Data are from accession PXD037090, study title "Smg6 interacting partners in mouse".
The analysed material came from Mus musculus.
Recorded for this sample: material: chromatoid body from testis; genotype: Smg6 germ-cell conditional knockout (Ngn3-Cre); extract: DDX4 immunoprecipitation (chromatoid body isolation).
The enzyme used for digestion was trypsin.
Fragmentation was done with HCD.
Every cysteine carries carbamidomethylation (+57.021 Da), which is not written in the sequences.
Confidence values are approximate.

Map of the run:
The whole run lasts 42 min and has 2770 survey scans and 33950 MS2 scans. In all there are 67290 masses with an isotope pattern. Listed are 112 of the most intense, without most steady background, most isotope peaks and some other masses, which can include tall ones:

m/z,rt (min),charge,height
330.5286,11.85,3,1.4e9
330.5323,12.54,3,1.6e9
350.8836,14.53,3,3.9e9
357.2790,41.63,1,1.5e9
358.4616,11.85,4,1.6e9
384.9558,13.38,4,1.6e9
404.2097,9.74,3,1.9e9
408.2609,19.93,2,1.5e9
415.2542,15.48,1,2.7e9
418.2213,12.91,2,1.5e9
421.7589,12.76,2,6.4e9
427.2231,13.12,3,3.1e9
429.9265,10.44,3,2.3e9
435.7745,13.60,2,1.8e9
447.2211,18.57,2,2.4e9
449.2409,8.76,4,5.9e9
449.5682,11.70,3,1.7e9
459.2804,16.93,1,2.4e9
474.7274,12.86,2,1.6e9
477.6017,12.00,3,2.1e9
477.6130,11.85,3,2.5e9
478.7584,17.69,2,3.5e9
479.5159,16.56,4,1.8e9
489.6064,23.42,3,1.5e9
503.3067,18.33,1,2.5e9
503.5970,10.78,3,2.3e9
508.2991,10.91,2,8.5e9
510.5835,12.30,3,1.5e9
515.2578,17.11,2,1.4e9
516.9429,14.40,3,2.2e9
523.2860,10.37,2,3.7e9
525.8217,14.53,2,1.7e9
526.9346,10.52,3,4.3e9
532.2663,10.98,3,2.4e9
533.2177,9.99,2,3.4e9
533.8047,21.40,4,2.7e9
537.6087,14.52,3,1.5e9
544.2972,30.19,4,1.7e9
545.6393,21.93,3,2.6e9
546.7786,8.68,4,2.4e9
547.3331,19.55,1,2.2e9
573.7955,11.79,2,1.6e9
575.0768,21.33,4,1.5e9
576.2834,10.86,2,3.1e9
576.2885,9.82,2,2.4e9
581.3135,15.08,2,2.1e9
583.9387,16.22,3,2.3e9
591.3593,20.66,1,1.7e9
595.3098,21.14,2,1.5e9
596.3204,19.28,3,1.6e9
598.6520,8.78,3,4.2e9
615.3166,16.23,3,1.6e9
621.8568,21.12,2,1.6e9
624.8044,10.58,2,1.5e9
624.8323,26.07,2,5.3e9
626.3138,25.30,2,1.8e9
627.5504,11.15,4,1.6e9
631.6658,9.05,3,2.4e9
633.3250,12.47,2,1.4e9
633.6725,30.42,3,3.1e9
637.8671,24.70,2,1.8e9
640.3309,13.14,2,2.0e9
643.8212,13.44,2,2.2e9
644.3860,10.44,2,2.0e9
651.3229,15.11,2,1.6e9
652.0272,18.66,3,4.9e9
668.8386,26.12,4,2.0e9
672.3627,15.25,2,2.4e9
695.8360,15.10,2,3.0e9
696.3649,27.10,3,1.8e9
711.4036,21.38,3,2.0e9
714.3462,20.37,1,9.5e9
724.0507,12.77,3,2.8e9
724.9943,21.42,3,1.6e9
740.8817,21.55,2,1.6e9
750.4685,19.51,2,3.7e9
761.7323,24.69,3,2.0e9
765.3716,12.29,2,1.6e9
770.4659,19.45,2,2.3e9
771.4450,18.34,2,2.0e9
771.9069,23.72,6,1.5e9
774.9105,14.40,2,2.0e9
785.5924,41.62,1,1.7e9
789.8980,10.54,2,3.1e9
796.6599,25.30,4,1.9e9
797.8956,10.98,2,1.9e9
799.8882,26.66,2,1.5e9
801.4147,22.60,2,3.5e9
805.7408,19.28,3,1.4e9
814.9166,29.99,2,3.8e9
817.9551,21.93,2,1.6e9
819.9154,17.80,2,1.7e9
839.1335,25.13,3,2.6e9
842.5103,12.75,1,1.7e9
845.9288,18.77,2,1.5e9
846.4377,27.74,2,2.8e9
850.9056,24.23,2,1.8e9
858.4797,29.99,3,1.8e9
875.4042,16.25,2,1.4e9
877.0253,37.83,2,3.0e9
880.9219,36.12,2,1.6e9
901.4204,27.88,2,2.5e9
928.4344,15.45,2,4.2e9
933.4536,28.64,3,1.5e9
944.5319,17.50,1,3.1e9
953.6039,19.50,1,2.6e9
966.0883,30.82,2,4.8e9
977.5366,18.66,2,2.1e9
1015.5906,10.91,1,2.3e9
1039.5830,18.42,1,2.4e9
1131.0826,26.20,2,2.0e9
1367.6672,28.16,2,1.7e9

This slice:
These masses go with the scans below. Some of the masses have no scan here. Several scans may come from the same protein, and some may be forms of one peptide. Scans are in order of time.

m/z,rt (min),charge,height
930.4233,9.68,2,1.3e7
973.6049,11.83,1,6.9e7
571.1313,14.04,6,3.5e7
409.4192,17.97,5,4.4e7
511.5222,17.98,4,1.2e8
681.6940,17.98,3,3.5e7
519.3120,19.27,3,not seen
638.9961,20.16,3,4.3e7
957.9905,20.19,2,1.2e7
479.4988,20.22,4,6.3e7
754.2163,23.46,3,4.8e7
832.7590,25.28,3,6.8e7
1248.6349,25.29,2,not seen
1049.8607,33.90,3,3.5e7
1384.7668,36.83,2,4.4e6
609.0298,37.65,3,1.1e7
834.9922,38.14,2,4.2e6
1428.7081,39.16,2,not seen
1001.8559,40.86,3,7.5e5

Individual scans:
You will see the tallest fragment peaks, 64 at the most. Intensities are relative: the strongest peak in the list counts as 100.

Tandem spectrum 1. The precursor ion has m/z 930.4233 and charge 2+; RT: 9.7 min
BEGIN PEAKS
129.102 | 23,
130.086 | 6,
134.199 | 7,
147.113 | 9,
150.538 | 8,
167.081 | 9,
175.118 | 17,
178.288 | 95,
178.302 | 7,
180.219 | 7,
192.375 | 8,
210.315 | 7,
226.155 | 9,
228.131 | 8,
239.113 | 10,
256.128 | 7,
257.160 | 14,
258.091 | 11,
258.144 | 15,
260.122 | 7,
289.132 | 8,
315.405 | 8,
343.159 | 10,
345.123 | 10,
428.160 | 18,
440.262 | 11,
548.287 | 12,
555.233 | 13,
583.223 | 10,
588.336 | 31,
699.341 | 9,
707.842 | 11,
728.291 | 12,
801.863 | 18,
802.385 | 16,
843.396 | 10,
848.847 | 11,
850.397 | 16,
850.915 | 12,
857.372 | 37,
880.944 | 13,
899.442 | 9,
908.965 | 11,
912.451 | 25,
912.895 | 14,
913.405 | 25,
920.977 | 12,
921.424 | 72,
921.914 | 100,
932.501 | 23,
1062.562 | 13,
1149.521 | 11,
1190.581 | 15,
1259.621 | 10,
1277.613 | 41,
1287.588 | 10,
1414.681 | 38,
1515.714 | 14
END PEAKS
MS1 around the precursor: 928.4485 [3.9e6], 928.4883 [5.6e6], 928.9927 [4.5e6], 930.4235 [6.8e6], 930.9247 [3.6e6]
Peptide matches:
1) CPSTHSEELRDCIQK [0.99]
Fragment ions: 921.91 is precursor-NH3^2, 921.42 is precursor-H2O^2, 1277.61 is y10, 1414.68 is y11, 857.37 is b14^2, 129.10 is y1-H2O, 932.50 is y7, 428.16 is b4-H2O, 850.40 is y14^2, 802.39 is y6-NH3, 1190.58 is y9, 258.14 is y2-NH3, 257.16 is y2-H2O, 1515.71 is y12, 555.23 is a5, 728.29 is b12-NH3^2, 548.29 is y4, 258.09 is b2, 848.85 is b14-NH3^2, 707.84 is y11^2, 583.22 is b5, 1259.62 is y10-H2O, 345.12 is b3, 239.11 is int TH, 147.11 is y1, 130.09 is y1-NH3

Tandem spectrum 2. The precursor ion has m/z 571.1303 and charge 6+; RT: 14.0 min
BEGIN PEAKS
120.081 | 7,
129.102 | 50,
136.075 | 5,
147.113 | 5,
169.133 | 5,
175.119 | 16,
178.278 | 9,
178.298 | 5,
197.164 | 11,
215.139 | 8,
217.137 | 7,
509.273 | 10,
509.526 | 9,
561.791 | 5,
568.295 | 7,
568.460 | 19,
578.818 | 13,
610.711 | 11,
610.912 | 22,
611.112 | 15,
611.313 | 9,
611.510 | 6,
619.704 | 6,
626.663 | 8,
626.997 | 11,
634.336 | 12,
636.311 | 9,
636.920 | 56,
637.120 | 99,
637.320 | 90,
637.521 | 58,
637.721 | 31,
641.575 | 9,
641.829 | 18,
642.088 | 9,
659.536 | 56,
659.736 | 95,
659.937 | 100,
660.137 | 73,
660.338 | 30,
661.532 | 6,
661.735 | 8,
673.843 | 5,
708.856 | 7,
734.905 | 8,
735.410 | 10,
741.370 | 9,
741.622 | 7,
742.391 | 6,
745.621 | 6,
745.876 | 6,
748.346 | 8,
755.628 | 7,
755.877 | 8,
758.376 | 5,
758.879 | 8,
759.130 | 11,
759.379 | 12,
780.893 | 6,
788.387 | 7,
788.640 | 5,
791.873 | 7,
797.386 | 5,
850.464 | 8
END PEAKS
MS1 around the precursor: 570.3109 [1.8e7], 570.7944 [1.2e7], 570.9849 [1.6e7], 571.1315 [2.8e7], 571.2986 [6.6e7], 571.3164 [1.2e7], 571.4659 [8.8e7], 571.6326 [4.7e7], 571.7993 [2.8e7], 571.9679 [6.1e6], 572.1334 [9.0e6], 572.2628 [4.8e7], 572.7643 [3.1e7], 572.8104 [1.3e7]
Peptide matches: no confident match

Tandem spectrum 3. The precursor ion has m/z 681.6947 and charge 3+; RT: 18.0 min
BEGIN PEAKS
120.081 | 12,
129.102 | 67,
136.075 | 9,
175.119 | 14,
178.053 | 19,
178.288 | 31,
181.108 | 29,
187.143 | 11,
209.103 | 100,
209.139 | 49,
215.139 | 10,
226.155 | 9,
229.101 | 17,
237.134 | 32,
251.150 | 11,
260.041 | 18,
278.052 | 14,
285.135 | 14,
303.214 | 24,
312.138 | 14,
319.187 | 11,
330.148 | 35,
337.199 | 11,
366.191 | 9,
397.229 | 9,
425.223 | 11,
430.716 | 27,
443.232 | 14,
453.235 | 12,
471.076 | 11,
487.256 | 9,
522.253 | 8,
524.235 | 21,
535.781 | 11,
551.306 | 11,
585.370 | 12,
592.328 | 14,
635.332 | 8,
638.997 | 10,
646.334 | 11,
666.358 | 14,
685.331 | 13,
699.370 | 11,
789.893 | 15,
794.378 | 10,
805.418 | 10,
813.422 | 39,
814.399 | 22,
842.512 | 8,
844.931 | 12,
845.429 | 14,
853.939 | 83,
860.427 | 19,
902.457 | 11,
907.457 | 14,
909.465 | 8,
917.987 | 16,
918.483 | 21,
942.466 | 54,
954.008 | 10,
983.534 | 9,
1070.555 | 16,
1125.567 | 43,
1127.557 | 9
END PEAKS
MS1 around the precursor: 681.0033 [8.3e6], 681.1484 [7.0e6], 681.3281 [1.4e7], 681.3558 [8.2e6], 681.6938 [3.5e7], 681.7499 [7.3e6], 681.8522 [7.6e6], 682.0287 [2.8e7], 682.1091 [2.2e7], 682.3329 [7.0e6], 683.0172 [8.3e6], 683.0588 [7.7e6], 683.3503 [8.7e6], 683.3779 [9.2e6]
Peptide matches:
1) HAKPPDVDLKEFFTDRK [0.99]
Fragment ions: 209.10 is b2, 853.94 is y14^2, 129.10 is y1-H2O, 942.47 is y7, 813.42 is y6, 181.11 is a2, 430.72 is b8^2, 303.21 is y2, 524.24 is int PPDVD, 918.48 is y15^2+i, 860.43 is b8, 1070.56 is y8, 917.99 is y15^2, 666.36 is y5, 845.43 is y14-NH3^2, 592.33 is y9^2, 120.08 is Imm-F, 844.93 is y14-H2O^2, 337.20 is b3, 646.33 is b6, 699.37 is y11^2, 551.31 is b10^2, 535.78 is y8^2, 319.19 is b3-H2O, 805.42 is y13^2, 487.26 is b9^2, 226.16 is int KP, 909.47 is y15-NH3^2

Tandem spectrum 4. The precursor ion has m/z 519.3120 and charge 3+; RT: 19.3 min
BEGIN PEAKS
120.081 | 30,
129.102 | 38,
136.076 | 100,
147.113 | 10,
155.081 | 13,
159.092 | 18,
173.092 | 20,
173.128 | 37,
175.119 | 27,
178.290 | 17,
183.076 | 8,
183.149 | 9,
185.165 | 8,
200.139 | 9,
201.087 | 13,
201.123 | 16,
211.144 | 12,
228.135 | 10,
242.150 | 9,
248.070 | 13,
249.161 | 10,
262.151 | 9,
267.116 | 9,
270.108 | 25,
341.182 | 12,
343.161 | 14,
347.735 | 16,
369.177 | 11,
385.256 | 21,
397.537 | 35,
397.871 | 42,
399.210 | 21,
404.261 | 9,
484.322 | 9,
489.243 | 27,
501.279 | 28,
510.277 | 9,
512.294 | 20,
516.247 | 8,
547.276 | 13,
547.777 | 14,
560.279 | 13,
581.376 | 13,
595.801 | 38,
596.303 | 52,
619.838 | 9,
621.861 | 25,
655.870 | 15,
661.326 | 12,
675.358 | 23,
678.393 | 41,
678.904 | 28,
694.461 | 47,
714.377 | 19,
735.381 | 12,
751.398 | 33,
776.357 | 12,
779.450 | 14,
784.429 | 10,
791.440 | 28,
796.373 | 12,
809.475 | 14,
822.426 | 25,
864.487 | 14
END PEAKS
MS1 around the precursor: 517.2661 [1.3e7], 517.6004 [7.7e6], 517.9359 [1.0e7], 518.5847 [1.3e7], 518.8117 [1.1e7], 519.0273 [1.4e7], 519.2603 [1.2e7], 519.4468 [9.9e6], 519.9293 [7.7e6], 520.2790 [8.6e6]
Peptide matches:
1) SLLSGLLKKDPTQR [0.90]
Fragment ions: 173.13 is a2, 501.28 is y4, 175.12 is y1, 621.86 is y11^2, 201.12 is b2

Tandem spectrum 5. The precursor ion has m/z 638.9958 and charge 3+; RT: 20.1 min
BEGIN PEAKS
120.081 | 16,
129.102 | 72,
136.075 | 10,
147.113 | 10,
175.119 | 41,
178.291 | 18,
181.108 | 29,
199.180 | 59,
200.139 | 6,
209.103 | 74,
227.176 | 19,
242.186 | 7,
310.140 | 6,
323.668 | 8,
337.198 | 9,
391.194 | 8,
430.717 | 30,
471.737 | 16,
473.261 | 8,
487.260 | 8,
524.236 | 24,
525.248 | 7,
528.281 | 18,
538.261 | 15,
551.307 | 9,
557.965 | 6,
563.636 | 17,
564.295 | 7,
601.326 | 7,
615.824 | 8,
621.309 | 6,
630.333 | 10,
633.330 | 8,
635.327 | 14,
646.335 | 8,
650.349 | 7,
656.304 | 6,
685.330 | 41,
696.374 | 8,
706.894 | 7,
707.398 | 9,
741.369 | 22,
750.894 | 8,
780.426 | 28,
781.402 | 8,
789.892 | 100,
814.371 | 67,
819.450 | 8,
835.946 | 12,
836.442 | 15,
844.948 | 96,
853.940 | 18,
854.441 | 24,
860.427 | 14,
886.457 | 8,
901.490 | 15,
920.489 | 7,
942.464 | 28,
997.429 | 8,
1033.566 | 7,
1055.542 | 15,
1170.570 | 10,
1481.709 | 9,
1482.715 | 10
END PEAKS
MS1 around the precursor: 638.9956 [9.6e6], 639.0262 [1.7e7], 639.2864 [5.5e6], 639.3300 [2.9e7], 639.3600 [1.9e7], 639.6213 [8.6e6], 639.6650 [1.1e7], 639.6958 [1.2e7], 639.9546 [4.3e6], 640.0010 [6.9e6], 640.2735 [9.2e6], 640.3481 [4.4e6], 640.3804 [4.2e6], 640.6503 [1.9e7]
Against scan 3, this peptide measures about 128.10 Da lighter. Recurring here: scan 3's b2, b3, b6, b8, b8^2, b9^2 and b10^2. Moved by the same mass: scan 3's y2 to 175.12 (y1 here), y5 to 538.26 (y4 here), y6 to 685.33 (y5 here), y7 to 814.37 (y6 here), y8 to 942.46 (y7 here).
Peptide matches:
1) HAKPPDVDLKEFFTDR [0.99]
Fragment ions: 789.89 is y13^2, 209.10 is b2, 814.37 is y6, 175.12 is y1, 685.33 is y5, 430.72 is b8^2, 181.11 is a2, 942.46 is y7, 854.44 is y14^2+i, 524.24 is int PPDVD, 741.37 is y12^2, 853.94 is y14^2, 528.28 is y8^2, 471.74 is y7^2, 120.08 is Imm-F, 1055.54 is y8, 538.26 is y4, 860.43 is b8, 635.33 is y10^2, 1170.57 is y9, 1482.72 is y12+i, 551.31 is b10^2, 337.20 is b3, 1481.71 is y12, 323.67 is b6^2, 391.19 is y3, 487.26 is b9^2, 615.82 is b11^2, 646.34 is b6, 242.19 is int LK, 310.14 is int PPD, 200.14 is int AK

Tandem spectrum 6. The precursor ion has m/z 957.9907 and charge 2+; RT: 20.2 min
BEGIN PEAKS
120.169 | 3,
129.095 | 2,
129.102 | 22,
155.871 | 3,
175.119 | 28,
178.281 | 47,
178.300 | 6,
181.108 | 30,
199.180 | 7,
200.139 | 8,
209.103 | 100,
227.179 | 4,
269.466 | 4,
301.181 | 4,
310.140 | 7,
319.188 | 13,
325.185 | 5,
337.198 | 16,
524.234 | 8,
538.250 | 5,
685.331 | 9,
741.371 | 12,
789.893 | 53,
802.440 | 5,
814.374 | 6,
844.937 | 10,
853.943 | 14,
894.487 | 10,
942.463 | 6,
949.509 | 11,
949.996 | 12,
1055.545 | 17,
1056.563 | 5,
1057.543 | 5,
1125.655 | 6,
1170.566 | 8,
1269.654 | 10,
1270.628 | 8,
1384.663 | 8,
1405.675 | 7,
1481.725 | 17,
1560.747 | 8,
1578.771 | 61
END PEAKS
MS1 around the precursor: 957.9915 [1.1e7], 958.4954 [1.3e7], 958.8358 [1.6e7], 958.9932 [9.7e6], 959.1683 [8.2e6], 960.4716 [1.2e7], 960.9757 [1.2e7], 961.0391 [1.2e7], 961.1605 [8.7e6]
Same neutral mass as scan 5, at another charge and at about the same time. The peaks in common include scan 5's y6, y7, y8, y9, y12, y12^2, y13^2 and y14^2.
Peptide matches:
1) HAKPPDVDLKEFFTDR [0.99]
Fragment ions: 209.10 is b2, 1578.77 is y13, 789.89 is y13^2, 181.11 is a2, 175.12 is y1, 1055.55 is y8, 1481.73 is y12, 337.20 is b3, 853.94 is y14^2, 319.19 is b3-H2O, 741.37 is y12^2, 844.94 is y14-H2O^2, 1269.65 is y10, 685.33 is y5, 200.14 is int AK, 524.23 is int PPDVD, 1384.66 is y11, 1170.57 is y9, 1560.75 is y13-H2O, 310.14 is int PPD, 942.46 is y7, 814.37 is y6

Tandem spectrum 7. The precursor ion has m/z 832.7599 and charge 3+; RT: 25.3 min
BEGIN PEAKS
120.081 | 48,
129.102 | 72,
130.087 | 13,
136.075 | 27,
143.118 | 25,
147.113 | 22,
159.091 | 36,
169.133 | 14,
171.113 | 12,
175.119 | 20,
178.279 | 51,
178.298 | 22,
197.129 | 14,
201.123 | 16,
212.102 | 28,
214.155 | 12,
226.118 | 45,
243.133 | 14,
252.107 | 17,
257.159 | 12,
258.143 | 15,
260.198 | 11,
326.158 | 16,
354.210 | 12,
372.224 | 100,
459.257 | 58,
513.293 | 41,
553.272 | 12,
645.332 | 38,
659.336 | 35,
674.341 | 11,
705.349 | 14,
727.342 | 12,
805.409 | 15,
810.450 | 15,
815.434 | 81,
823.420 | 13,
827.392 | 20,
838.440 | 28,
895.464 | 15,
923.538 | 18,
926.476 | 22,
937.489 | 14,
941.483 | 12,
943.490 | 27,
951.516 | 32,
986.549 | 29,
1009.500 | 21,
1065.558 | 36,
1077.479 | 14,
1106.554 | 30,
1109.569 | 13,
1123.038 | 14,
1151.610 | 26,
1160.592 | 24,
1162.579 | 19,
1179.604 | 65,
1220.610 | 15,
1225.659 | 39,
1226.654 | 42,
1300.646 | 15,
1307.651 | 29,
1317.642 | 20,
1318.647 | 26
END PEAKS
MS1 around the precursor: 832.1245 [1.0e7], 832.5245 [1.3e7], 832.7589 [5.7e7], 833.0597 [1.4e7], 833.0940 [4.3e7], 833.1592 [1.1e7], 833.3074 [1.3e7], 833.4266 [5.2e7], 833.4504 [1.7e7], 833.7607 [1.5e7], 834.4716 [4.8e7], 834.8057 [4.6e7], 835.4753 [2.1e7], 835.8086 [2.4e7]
Peptide matches:
1) GIWRPPMINNPNYQGLWSPQK [0.99]
Fragment ions: 372.22 is y3, 815.43 is y7, 129.10 is y1-H2O, 1179.60 is b10, 459.26 is y4, 226.12 is int PQ, 513.29 is b4, 645.33 is y5, 159.09 is Imm-W, 1065.56 is b9, 659.34 is y11^2, 951.52 is b8, 1106.55 is y9, 212.10 is int NP, 838.44 is b7, 136.08 is Imm-Y, 943.49 is y8, 1151.61 is a10, 1318.65 is y11+i, 143.12 is a2, 926.48 is b16^2, 147.11 is y1, 1317.64 is y11, 1162.58 is b10-NH3, 1220.61 is y10, 258.14 is y2-NH3, 1300.65 is y11-NH3, 130.09 is y1-NH3, 257.16 is y2-H2O, 171.11 is b2, 354.21 is y3-H2O

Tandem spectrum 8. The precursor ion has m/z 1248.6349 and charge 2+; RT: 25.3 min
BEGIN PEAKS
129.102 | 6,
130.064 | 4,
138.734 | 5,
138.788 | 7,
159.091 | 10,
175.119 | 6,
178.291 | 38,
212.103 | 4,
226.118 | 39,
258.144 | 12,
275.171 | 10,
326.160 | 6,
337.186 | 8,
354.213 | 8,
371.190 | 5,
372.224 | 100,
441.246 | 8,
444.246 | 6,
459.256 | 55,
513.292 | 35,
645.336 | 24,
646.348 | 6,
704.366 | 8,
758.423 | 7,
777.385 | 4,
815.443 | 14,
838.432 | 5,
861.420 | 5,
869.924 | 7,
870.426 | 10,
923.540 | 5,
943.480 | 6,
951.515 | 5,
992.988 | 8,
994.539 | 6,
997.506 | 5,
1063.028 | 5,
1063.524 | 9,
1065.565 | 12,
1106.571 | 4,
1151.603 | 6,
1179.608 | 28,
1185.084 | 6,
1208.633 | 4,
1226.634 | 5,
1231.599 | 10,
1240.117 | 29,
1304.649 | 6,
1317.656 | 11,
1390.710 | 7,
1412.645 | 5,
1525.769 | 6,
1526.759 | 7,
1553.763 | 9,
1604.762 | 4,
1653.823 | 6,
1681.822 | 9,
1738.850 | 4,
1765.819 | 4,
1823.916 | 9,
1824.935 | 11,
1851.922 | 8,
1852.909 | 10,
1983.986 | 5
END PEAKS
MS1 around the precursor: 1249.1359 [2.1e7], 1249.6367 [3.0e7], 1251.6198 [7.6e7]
Same neutral mass as scan 7, in a different charge state and at about the same time. The peaks in common include that scan's b9, b10, y3, y4, y5, y7, y9 and y11.
Peptide matches:
1) GIWRPPMINNPNYQGLWSPQK [0.99]
Fragment ions: 372.22 is y3, 459.26 is y4, 226.12 is int PQ, 513.29 is b4, 1240.12 is precursor-NH3^2, 1179.61 is b10, 645.34 is y5, 815.44 is y7, 1065.57 is b9, 258.14 is y2-NH3, 1317.66 is y11, 870.43 is b15^2+i, 275.17 is y2, 159.09 is Imm-W, 1681.82 is b14, 1063.52 is b18^2+i, 1553.76 is b13, 1851.92 is b16, 354.21 is y3-H2O, 441.25 is y4-H2O, 869.92 is b15^2, 758.42 is y6, 1390.71 is b12, 129.10 is y1-H2O, 1525.77 is a13, 1653.82 is a14, 861.42 is b15-NH3^2, 1063.03 is b18^2, 951.52 is b8, 838.43 is b7, 1983.99 is y17, 1738.85 is b15, 777.39 is b13^2, 212.10 is int NP, 1106.57 is y9

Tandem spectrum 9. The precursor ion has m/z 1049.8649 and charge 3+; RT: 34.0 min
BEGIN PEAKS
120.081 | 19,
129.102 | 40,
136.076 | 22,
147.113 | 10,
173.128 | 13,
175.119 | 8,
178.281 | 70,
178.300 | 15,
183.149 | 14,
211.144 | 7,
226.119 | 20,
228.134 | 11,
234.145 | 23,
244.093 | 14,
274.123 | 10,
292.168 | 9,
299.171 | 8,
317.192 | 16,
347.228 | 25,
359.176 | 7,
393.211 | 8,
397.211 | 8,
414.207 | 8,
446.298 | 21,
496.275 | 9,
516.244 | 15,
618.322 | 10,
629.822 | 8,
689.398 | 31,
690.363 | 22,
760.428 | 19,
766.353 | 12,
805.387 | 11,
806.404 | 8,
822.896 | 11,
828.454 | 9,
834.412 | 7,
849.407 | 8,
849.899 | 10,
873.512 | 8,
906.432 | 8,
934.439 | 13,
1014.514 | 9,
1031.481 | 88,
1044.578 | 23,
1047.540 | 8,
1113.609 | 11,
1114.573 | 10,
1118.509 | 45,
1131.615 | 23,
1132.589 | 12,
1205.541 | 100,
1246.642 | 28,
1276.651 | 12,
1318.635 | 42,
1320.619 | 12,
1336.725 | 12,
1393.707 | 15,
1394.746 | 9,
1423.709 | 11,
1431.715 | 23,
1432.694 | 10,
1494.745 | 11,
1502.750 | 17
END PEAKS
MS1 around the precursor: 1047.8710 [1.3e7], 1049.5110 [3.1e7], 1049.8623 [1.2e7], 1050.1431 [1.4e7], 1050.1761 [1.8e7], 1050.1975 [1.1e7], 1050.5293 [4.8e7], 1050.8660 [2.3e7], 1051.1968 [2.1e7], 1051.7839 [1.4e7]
Peptide matches:
1) YKTPQPIGEVYFTETFDSGNLAGWVLSK [0.99]
Fragment ions: 129.10 is y1-H2O, 689.40 is y6, 1246.64 is y12, 347.23 is y3, 234.15 is y2, 1044.58 is y10, 1131.62 is y11, 136.08 is Imm-Y, 446.30 is y4, 760.43 is y7, 120.08 is Imm-F, 1393.71 is y13, 1276.65 is b11, 1113.61 is b10, 1423.71 is b12, 1494.75 is y14, 1114.57 is y11-NH3, 147.11 is y1, 618.32 is b5, 292.17 is b2, 828.45 is b7, 496.28 is int PIGEV, 1014.51 is b9, 393.21 is b3, 873.51 is y8, 299.17 is int NLA, 629.82 is b11-H2O^2
Probably co-isolated: LCKENGLDDQLMNLALLSSPEDMIEAAR, charge 3, m/z 1049.51; its peaks: 175.12 is y1, 274.12 is b2, 317.19 is y3, 690.36 is y6, 805.39 is y7, 1031.48 is y9, 1118.51 is y10, 1205.54 is y11, 1318.64 is y12, 1431.72 is y13, 1502.75 is y14

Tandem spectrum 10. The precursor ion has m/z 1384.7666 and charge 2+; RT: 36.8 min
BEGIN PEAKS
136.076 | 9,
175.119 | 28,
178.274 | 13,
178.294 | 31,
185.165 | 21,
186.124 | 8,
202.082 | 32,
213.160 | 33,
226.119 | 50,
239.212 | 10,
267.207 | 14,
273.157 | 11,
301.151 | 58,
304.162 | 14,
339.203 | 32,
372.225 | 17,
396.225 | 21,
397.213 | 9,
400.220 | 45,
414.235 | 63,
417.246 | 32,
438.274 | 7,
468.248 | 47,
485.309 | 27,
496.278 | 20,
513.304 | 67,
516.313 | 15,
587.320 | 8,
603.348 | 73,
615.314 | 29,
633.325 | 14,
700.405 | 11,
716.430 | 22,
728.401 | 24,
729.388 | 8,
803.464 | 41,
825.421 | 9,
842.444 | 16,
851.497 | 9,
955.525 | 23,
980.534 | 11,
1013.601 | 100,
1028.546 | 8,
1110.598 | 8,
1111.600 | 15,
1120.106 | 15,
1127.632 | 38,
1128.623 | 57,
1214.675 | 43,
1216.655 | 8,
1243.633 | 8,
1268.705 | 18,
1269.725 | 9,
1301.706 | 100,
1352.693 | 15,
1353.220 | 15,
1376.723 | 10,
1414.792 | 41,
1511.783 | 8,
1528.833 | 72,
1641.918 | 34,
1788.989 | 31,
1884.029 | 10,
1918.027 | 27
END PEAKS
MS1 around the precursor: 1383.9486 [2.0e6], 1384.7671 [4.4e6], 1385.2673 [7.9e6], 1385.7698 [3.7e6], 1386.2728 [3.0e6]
Peptide matches:
1) IVSNVPQLEFLNLSSNPLSLSVLER [0.99]
Fragment ions: 1013.60 is y9, 1301.71 is y12, 603.35 is y5, 1528.83 is y14, 513.30 is b5, 414.24 is b4, 301.15 is int VSN, 1128.62 is y20^2, 226.12 is int PQ, 468.25 is int PQLE, 400.22 is y3-NH3, 1214.68 is y11, 803.46 is y7, 1414.79 is y13, 1127.63 is y10, 1641.92 is y15, 213.16 is b2, 339.20 is int PQL, 417.25 is y3, 202.08 is int SN, 1788.99 is y16, 615.31 is int PQLEF, 175.12 is y1, 485.31 is a5, 1918.03 is y17, 728.40 is int PQLEFL, 716.43 is y6, 396.23 is b4-H2O, 185.17 is a2, 496.28 is b5-NH3, 1120.11 is y20-NH3^2, 516.31 is y4, 304.16 is y2, 980.53 is b9, 397.21 is b4-NH3, 851.50 is b8, 438.27 is int VPQL

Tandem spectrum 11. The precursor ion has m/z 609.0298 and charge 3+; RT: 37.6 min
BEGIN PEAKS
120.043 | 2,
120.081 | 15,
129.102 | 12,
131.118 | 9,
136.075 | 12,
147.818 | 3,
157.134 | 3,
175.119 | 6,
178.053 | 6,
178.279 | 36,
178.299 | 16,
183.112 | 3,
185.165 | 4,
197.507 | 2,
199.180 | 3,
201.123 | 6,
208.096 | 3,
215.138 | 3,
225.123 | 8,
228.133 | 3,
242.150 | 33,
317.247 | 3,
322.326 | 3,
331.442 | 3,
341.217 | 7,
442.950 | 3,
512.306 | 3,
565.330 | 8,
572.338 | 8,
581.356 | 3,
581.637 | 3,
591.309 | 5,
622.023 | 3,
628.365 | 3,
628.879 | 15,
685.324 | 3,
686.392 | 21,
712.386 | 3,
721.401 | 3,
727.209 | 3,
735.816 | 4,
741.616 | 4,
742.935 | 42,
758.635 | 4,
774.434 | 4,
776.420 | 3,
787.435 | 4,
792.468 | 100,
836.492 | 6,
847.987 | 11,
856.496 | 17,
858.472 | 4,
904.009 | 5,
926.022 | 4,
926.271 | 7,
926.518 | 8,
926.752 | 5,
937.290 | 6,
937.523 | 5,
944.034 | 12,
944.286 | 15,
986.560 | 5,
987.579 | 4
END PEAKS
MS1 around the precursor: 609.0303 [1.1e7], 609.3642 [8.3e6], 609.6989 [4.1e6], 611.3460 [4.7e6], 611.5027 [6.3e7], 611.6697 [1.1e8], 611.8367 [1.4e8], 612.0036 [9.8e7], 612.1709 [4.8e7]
Peptide matches:
1) IQVIDIAMILAEAIRR [0.90]
Fragment ions: 792.47 is y14^2, 742.94 is y13^2, 242.15 is b2, 686.39 is y12^2, 856.50 is y15^2, 628.88 is y11^2, 847.99 is y15-NH3^2, 572.34 is y10^2, 225.12 is b2-NH3, 341.22 is b3, 175.12 is y1, 228.13 is int QV

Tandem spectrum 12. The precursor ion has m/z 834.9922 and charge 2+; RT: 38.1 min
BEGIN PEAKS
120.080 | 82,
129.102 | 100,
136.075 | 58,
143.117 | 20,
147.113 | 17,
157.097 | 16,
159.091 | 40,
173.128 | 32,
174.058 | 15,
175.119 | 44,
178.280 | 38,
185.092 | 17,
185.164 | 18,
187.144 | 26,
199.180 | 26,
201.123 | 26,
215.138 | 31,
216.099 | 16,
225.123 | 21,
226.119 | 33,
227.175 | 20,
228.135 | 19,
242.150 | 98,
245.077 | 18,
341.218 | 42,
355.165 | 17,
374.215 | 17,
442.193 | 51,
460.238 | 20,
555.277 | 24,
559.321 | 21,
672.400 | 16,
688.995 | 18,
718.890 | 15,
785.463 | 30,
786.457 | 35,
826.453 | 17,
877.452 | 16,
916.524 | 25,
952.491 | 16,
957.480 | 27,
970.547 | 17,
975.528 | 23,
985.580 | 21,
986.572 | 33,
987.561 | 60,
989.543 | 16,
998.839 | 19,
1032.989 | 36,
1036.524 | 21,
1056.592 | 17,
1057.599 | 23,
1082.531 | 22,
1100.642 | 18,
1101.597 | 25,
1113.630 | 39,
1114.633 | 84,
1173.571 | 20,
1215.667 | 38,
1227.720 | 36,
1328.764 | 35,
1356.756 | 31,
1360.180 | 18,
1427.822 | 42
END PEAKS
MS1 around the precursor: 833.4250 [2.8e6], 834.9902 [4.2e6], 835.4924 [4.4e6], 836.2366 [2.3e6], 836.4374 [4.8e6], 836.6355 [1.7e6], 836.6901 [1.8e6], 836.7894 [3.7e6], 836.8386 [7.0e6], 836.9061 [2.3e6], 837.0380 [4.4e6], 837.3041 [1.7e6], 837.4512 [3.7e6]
Relative to scan 11, this peptide measures about 156.10 Da lighter. The peaks in common include that scan's b2, b3 and y1.
Peptide matches:
1) IQVIDIAMILAEAIR [0.99]
Fragment ions: 242.15 is b2, 987.56 is y9, 175.12 is y1, 341.22 is b3, 1427.82 is y13, 1215.67 is y11, 1328.76 is y12, 916.52 is y8, 559.32 is y5, 225.12 is b2-NH3, 1100.64 is y10, 970.55 is y9-NH3, 672.40 is y6

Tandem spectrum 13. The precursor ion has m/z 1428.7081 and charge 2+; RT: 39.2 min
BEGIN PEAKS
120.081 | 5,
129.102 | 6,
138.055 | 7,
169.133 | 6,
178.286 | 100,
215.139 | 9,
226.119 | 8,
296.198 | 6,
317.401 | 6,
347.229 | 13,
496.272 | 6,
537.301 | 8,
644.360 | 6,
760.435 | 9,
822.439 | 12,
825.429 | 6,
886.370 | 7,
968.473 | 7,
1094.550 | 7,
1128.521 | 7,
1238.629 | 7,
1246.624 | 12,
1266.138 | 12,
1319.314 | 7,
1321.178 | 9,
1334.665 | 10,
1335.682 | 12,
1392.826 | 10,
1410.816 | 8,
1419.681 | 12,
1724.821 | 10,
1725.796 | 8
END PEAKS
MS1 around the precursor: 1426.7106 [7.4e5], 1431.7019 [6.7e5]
Against scan 9, the neutral mass is about 291.17 Da lighter. Shared peaks include scan 9's y3, y7 and y12. Shifted by that mass: that scan's b10 to 822.44 (b8 here).
Peptide matches:
1) TPQPIGEVYFTETFDSGNLAGWVLSK [0.90]
Fragment ions: 347.23 is y3, 822.44 is b8, 1246.62 is y12, 1419.68 is precursor-H2O^2, 1724.82 is y16, 760.44 is y7, 537.30 is b5, 1725.80 is b15, 968.47 is b9-NH3, 496.27 is int PIGEV, 129.10 is y1-H2O, 120.08 is Imm-F

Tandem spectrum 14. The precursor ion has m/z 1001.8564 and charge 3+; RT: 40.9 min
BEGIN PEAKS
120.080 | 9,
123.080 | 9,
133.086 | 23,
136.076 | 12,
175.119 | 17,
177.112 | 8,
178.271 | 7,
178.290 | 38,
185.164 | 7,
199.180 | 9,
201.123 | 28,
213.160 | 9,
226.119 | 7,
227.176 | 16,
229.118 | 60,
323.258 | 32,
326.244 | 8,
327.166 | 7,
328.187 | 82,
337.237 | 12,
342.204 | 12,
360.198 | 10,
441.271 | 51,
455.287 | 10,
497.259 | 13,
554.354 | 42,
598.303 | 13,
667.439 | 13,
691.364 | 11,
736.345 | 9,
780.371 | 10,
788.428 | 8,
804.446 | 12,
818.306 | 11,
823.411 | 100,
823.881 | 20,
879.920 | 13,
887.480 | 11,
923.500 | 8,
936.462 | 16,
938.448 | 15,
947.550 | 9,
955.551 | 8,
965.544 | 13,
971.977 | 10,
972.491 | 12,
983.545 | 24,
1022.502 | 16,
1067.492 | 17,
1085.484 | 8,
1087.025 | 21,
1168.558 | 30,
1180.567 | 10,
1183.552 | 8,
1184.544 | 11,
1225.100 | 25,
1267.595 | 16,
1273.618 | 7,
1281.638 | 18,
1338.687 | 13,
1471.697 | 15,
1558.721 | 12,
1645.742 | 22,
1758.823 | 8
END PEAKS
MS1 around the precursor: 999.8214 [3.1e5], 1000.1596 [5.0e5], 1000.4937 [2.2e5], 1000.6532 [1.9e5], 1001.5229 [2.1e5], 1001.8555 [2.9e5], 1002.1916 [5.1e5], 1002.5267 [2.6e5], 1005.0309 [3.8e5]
Peptide matches:
1) DLVILLYETALLSSGFSLEDPQTHANR picked at isotope +1 [0.90]
Fragment ions: 823.41 is y7, 328.19 is b3, 229.12 is b2, 441.27 is b4, 554.35 is b5, 1168.56 is y21^2, 201.12 is a2, 1225.10 is y22^2, 1645.74 is y15, 1087.03 is y20^2, 1281.64 is y23^2, 175.12 is y1, 1067.49 is y9, 936.46 is y17^2, 1022.50 is y19^2, 227.18 is int IL, 1267.60 is y11, 1471.70 is y13, 938.45 is y8, 879.92 is y16^2, 667.44 is b6, 598.30 is y5, 497.26 is y4, 136.08 is Imm-Y, 1558.72 is y14, 360.20 is y3, 971.98 is y18^2, 1180.57 is y10, 213.16 is int LV, 120.08 is Imm-F, 736.35 is y13^2, 199.18 is int IL-CO, 326.24 is int LVI, 1758.82 is y16, 185.16 is int LV-CO, 226.12 is int PQ, 327.17 is int PQT

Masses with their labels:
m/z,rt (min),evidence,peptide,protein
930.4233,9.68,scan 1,CPSTHSEELRDCIQK,Gclm
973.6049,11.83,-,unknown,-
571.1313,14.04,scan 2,unknown,-
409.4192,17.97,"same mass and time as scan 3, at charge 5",HAKPPDVDLKEFFTDRK,Clgn
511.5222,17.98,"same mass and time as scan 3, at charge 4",HAKPPDVDLKEFFTDRK,Clgn
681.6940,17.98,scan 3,HAKPPDVDLKEFFTDRK,Clgn
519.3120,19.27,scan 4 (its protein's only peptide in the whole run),SLLSGLLKKDPTQR,Akt1 (rests on one peptide)
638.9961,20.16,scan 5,HAKPPDVDLKEFFTDR,Clgn
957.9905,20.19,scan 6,HAKPPDVDLKEFFTDR,Clgn
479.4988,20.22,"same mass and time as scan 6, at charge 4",HAKPPDVDLKEFFTDR,Clgn
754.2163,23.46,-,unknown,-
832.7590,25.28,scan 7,GIWRPPMINNPNYQGLWSPQK,Clgn
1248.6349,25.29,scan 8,GIWRPPMINNPNYQGLWSPQK,Clgn
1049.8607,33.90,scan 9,YKTPQPIGEVYFTETFDSGNLAGWVLSK,Clgn
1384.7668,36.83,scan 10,IVSNVPQLEFLNLSSNPLSLSVLER,Tbcel
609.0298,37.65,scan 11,IQVIDIAMILAEAIRR,Prps1l1
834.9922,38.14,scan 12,IQVIDIAMILAEAIR,Prps1l1
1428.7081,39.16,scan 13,TPQPIGEVYFTETFDSGNLAGWVLSK,Clgn
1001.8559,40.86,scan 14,DLVILLYETALLSSGFSLEDPQTHANR picked at isotope +1,Hsp90aa1

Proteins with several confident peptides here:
- Scans 3, 5, 6, 7, 8, 9 and 13: 5 peptides of Calmegin (Clgn, P52194). These scans cover residues 51-78, 209-225 and 370-390 of its 611 residues.
- Scans 11 and 12: 2 peptides of ribose-phosphate diphosphokinase (Prps1l1, Q32M04). These scans cover residues 287-302 of its 320 residues.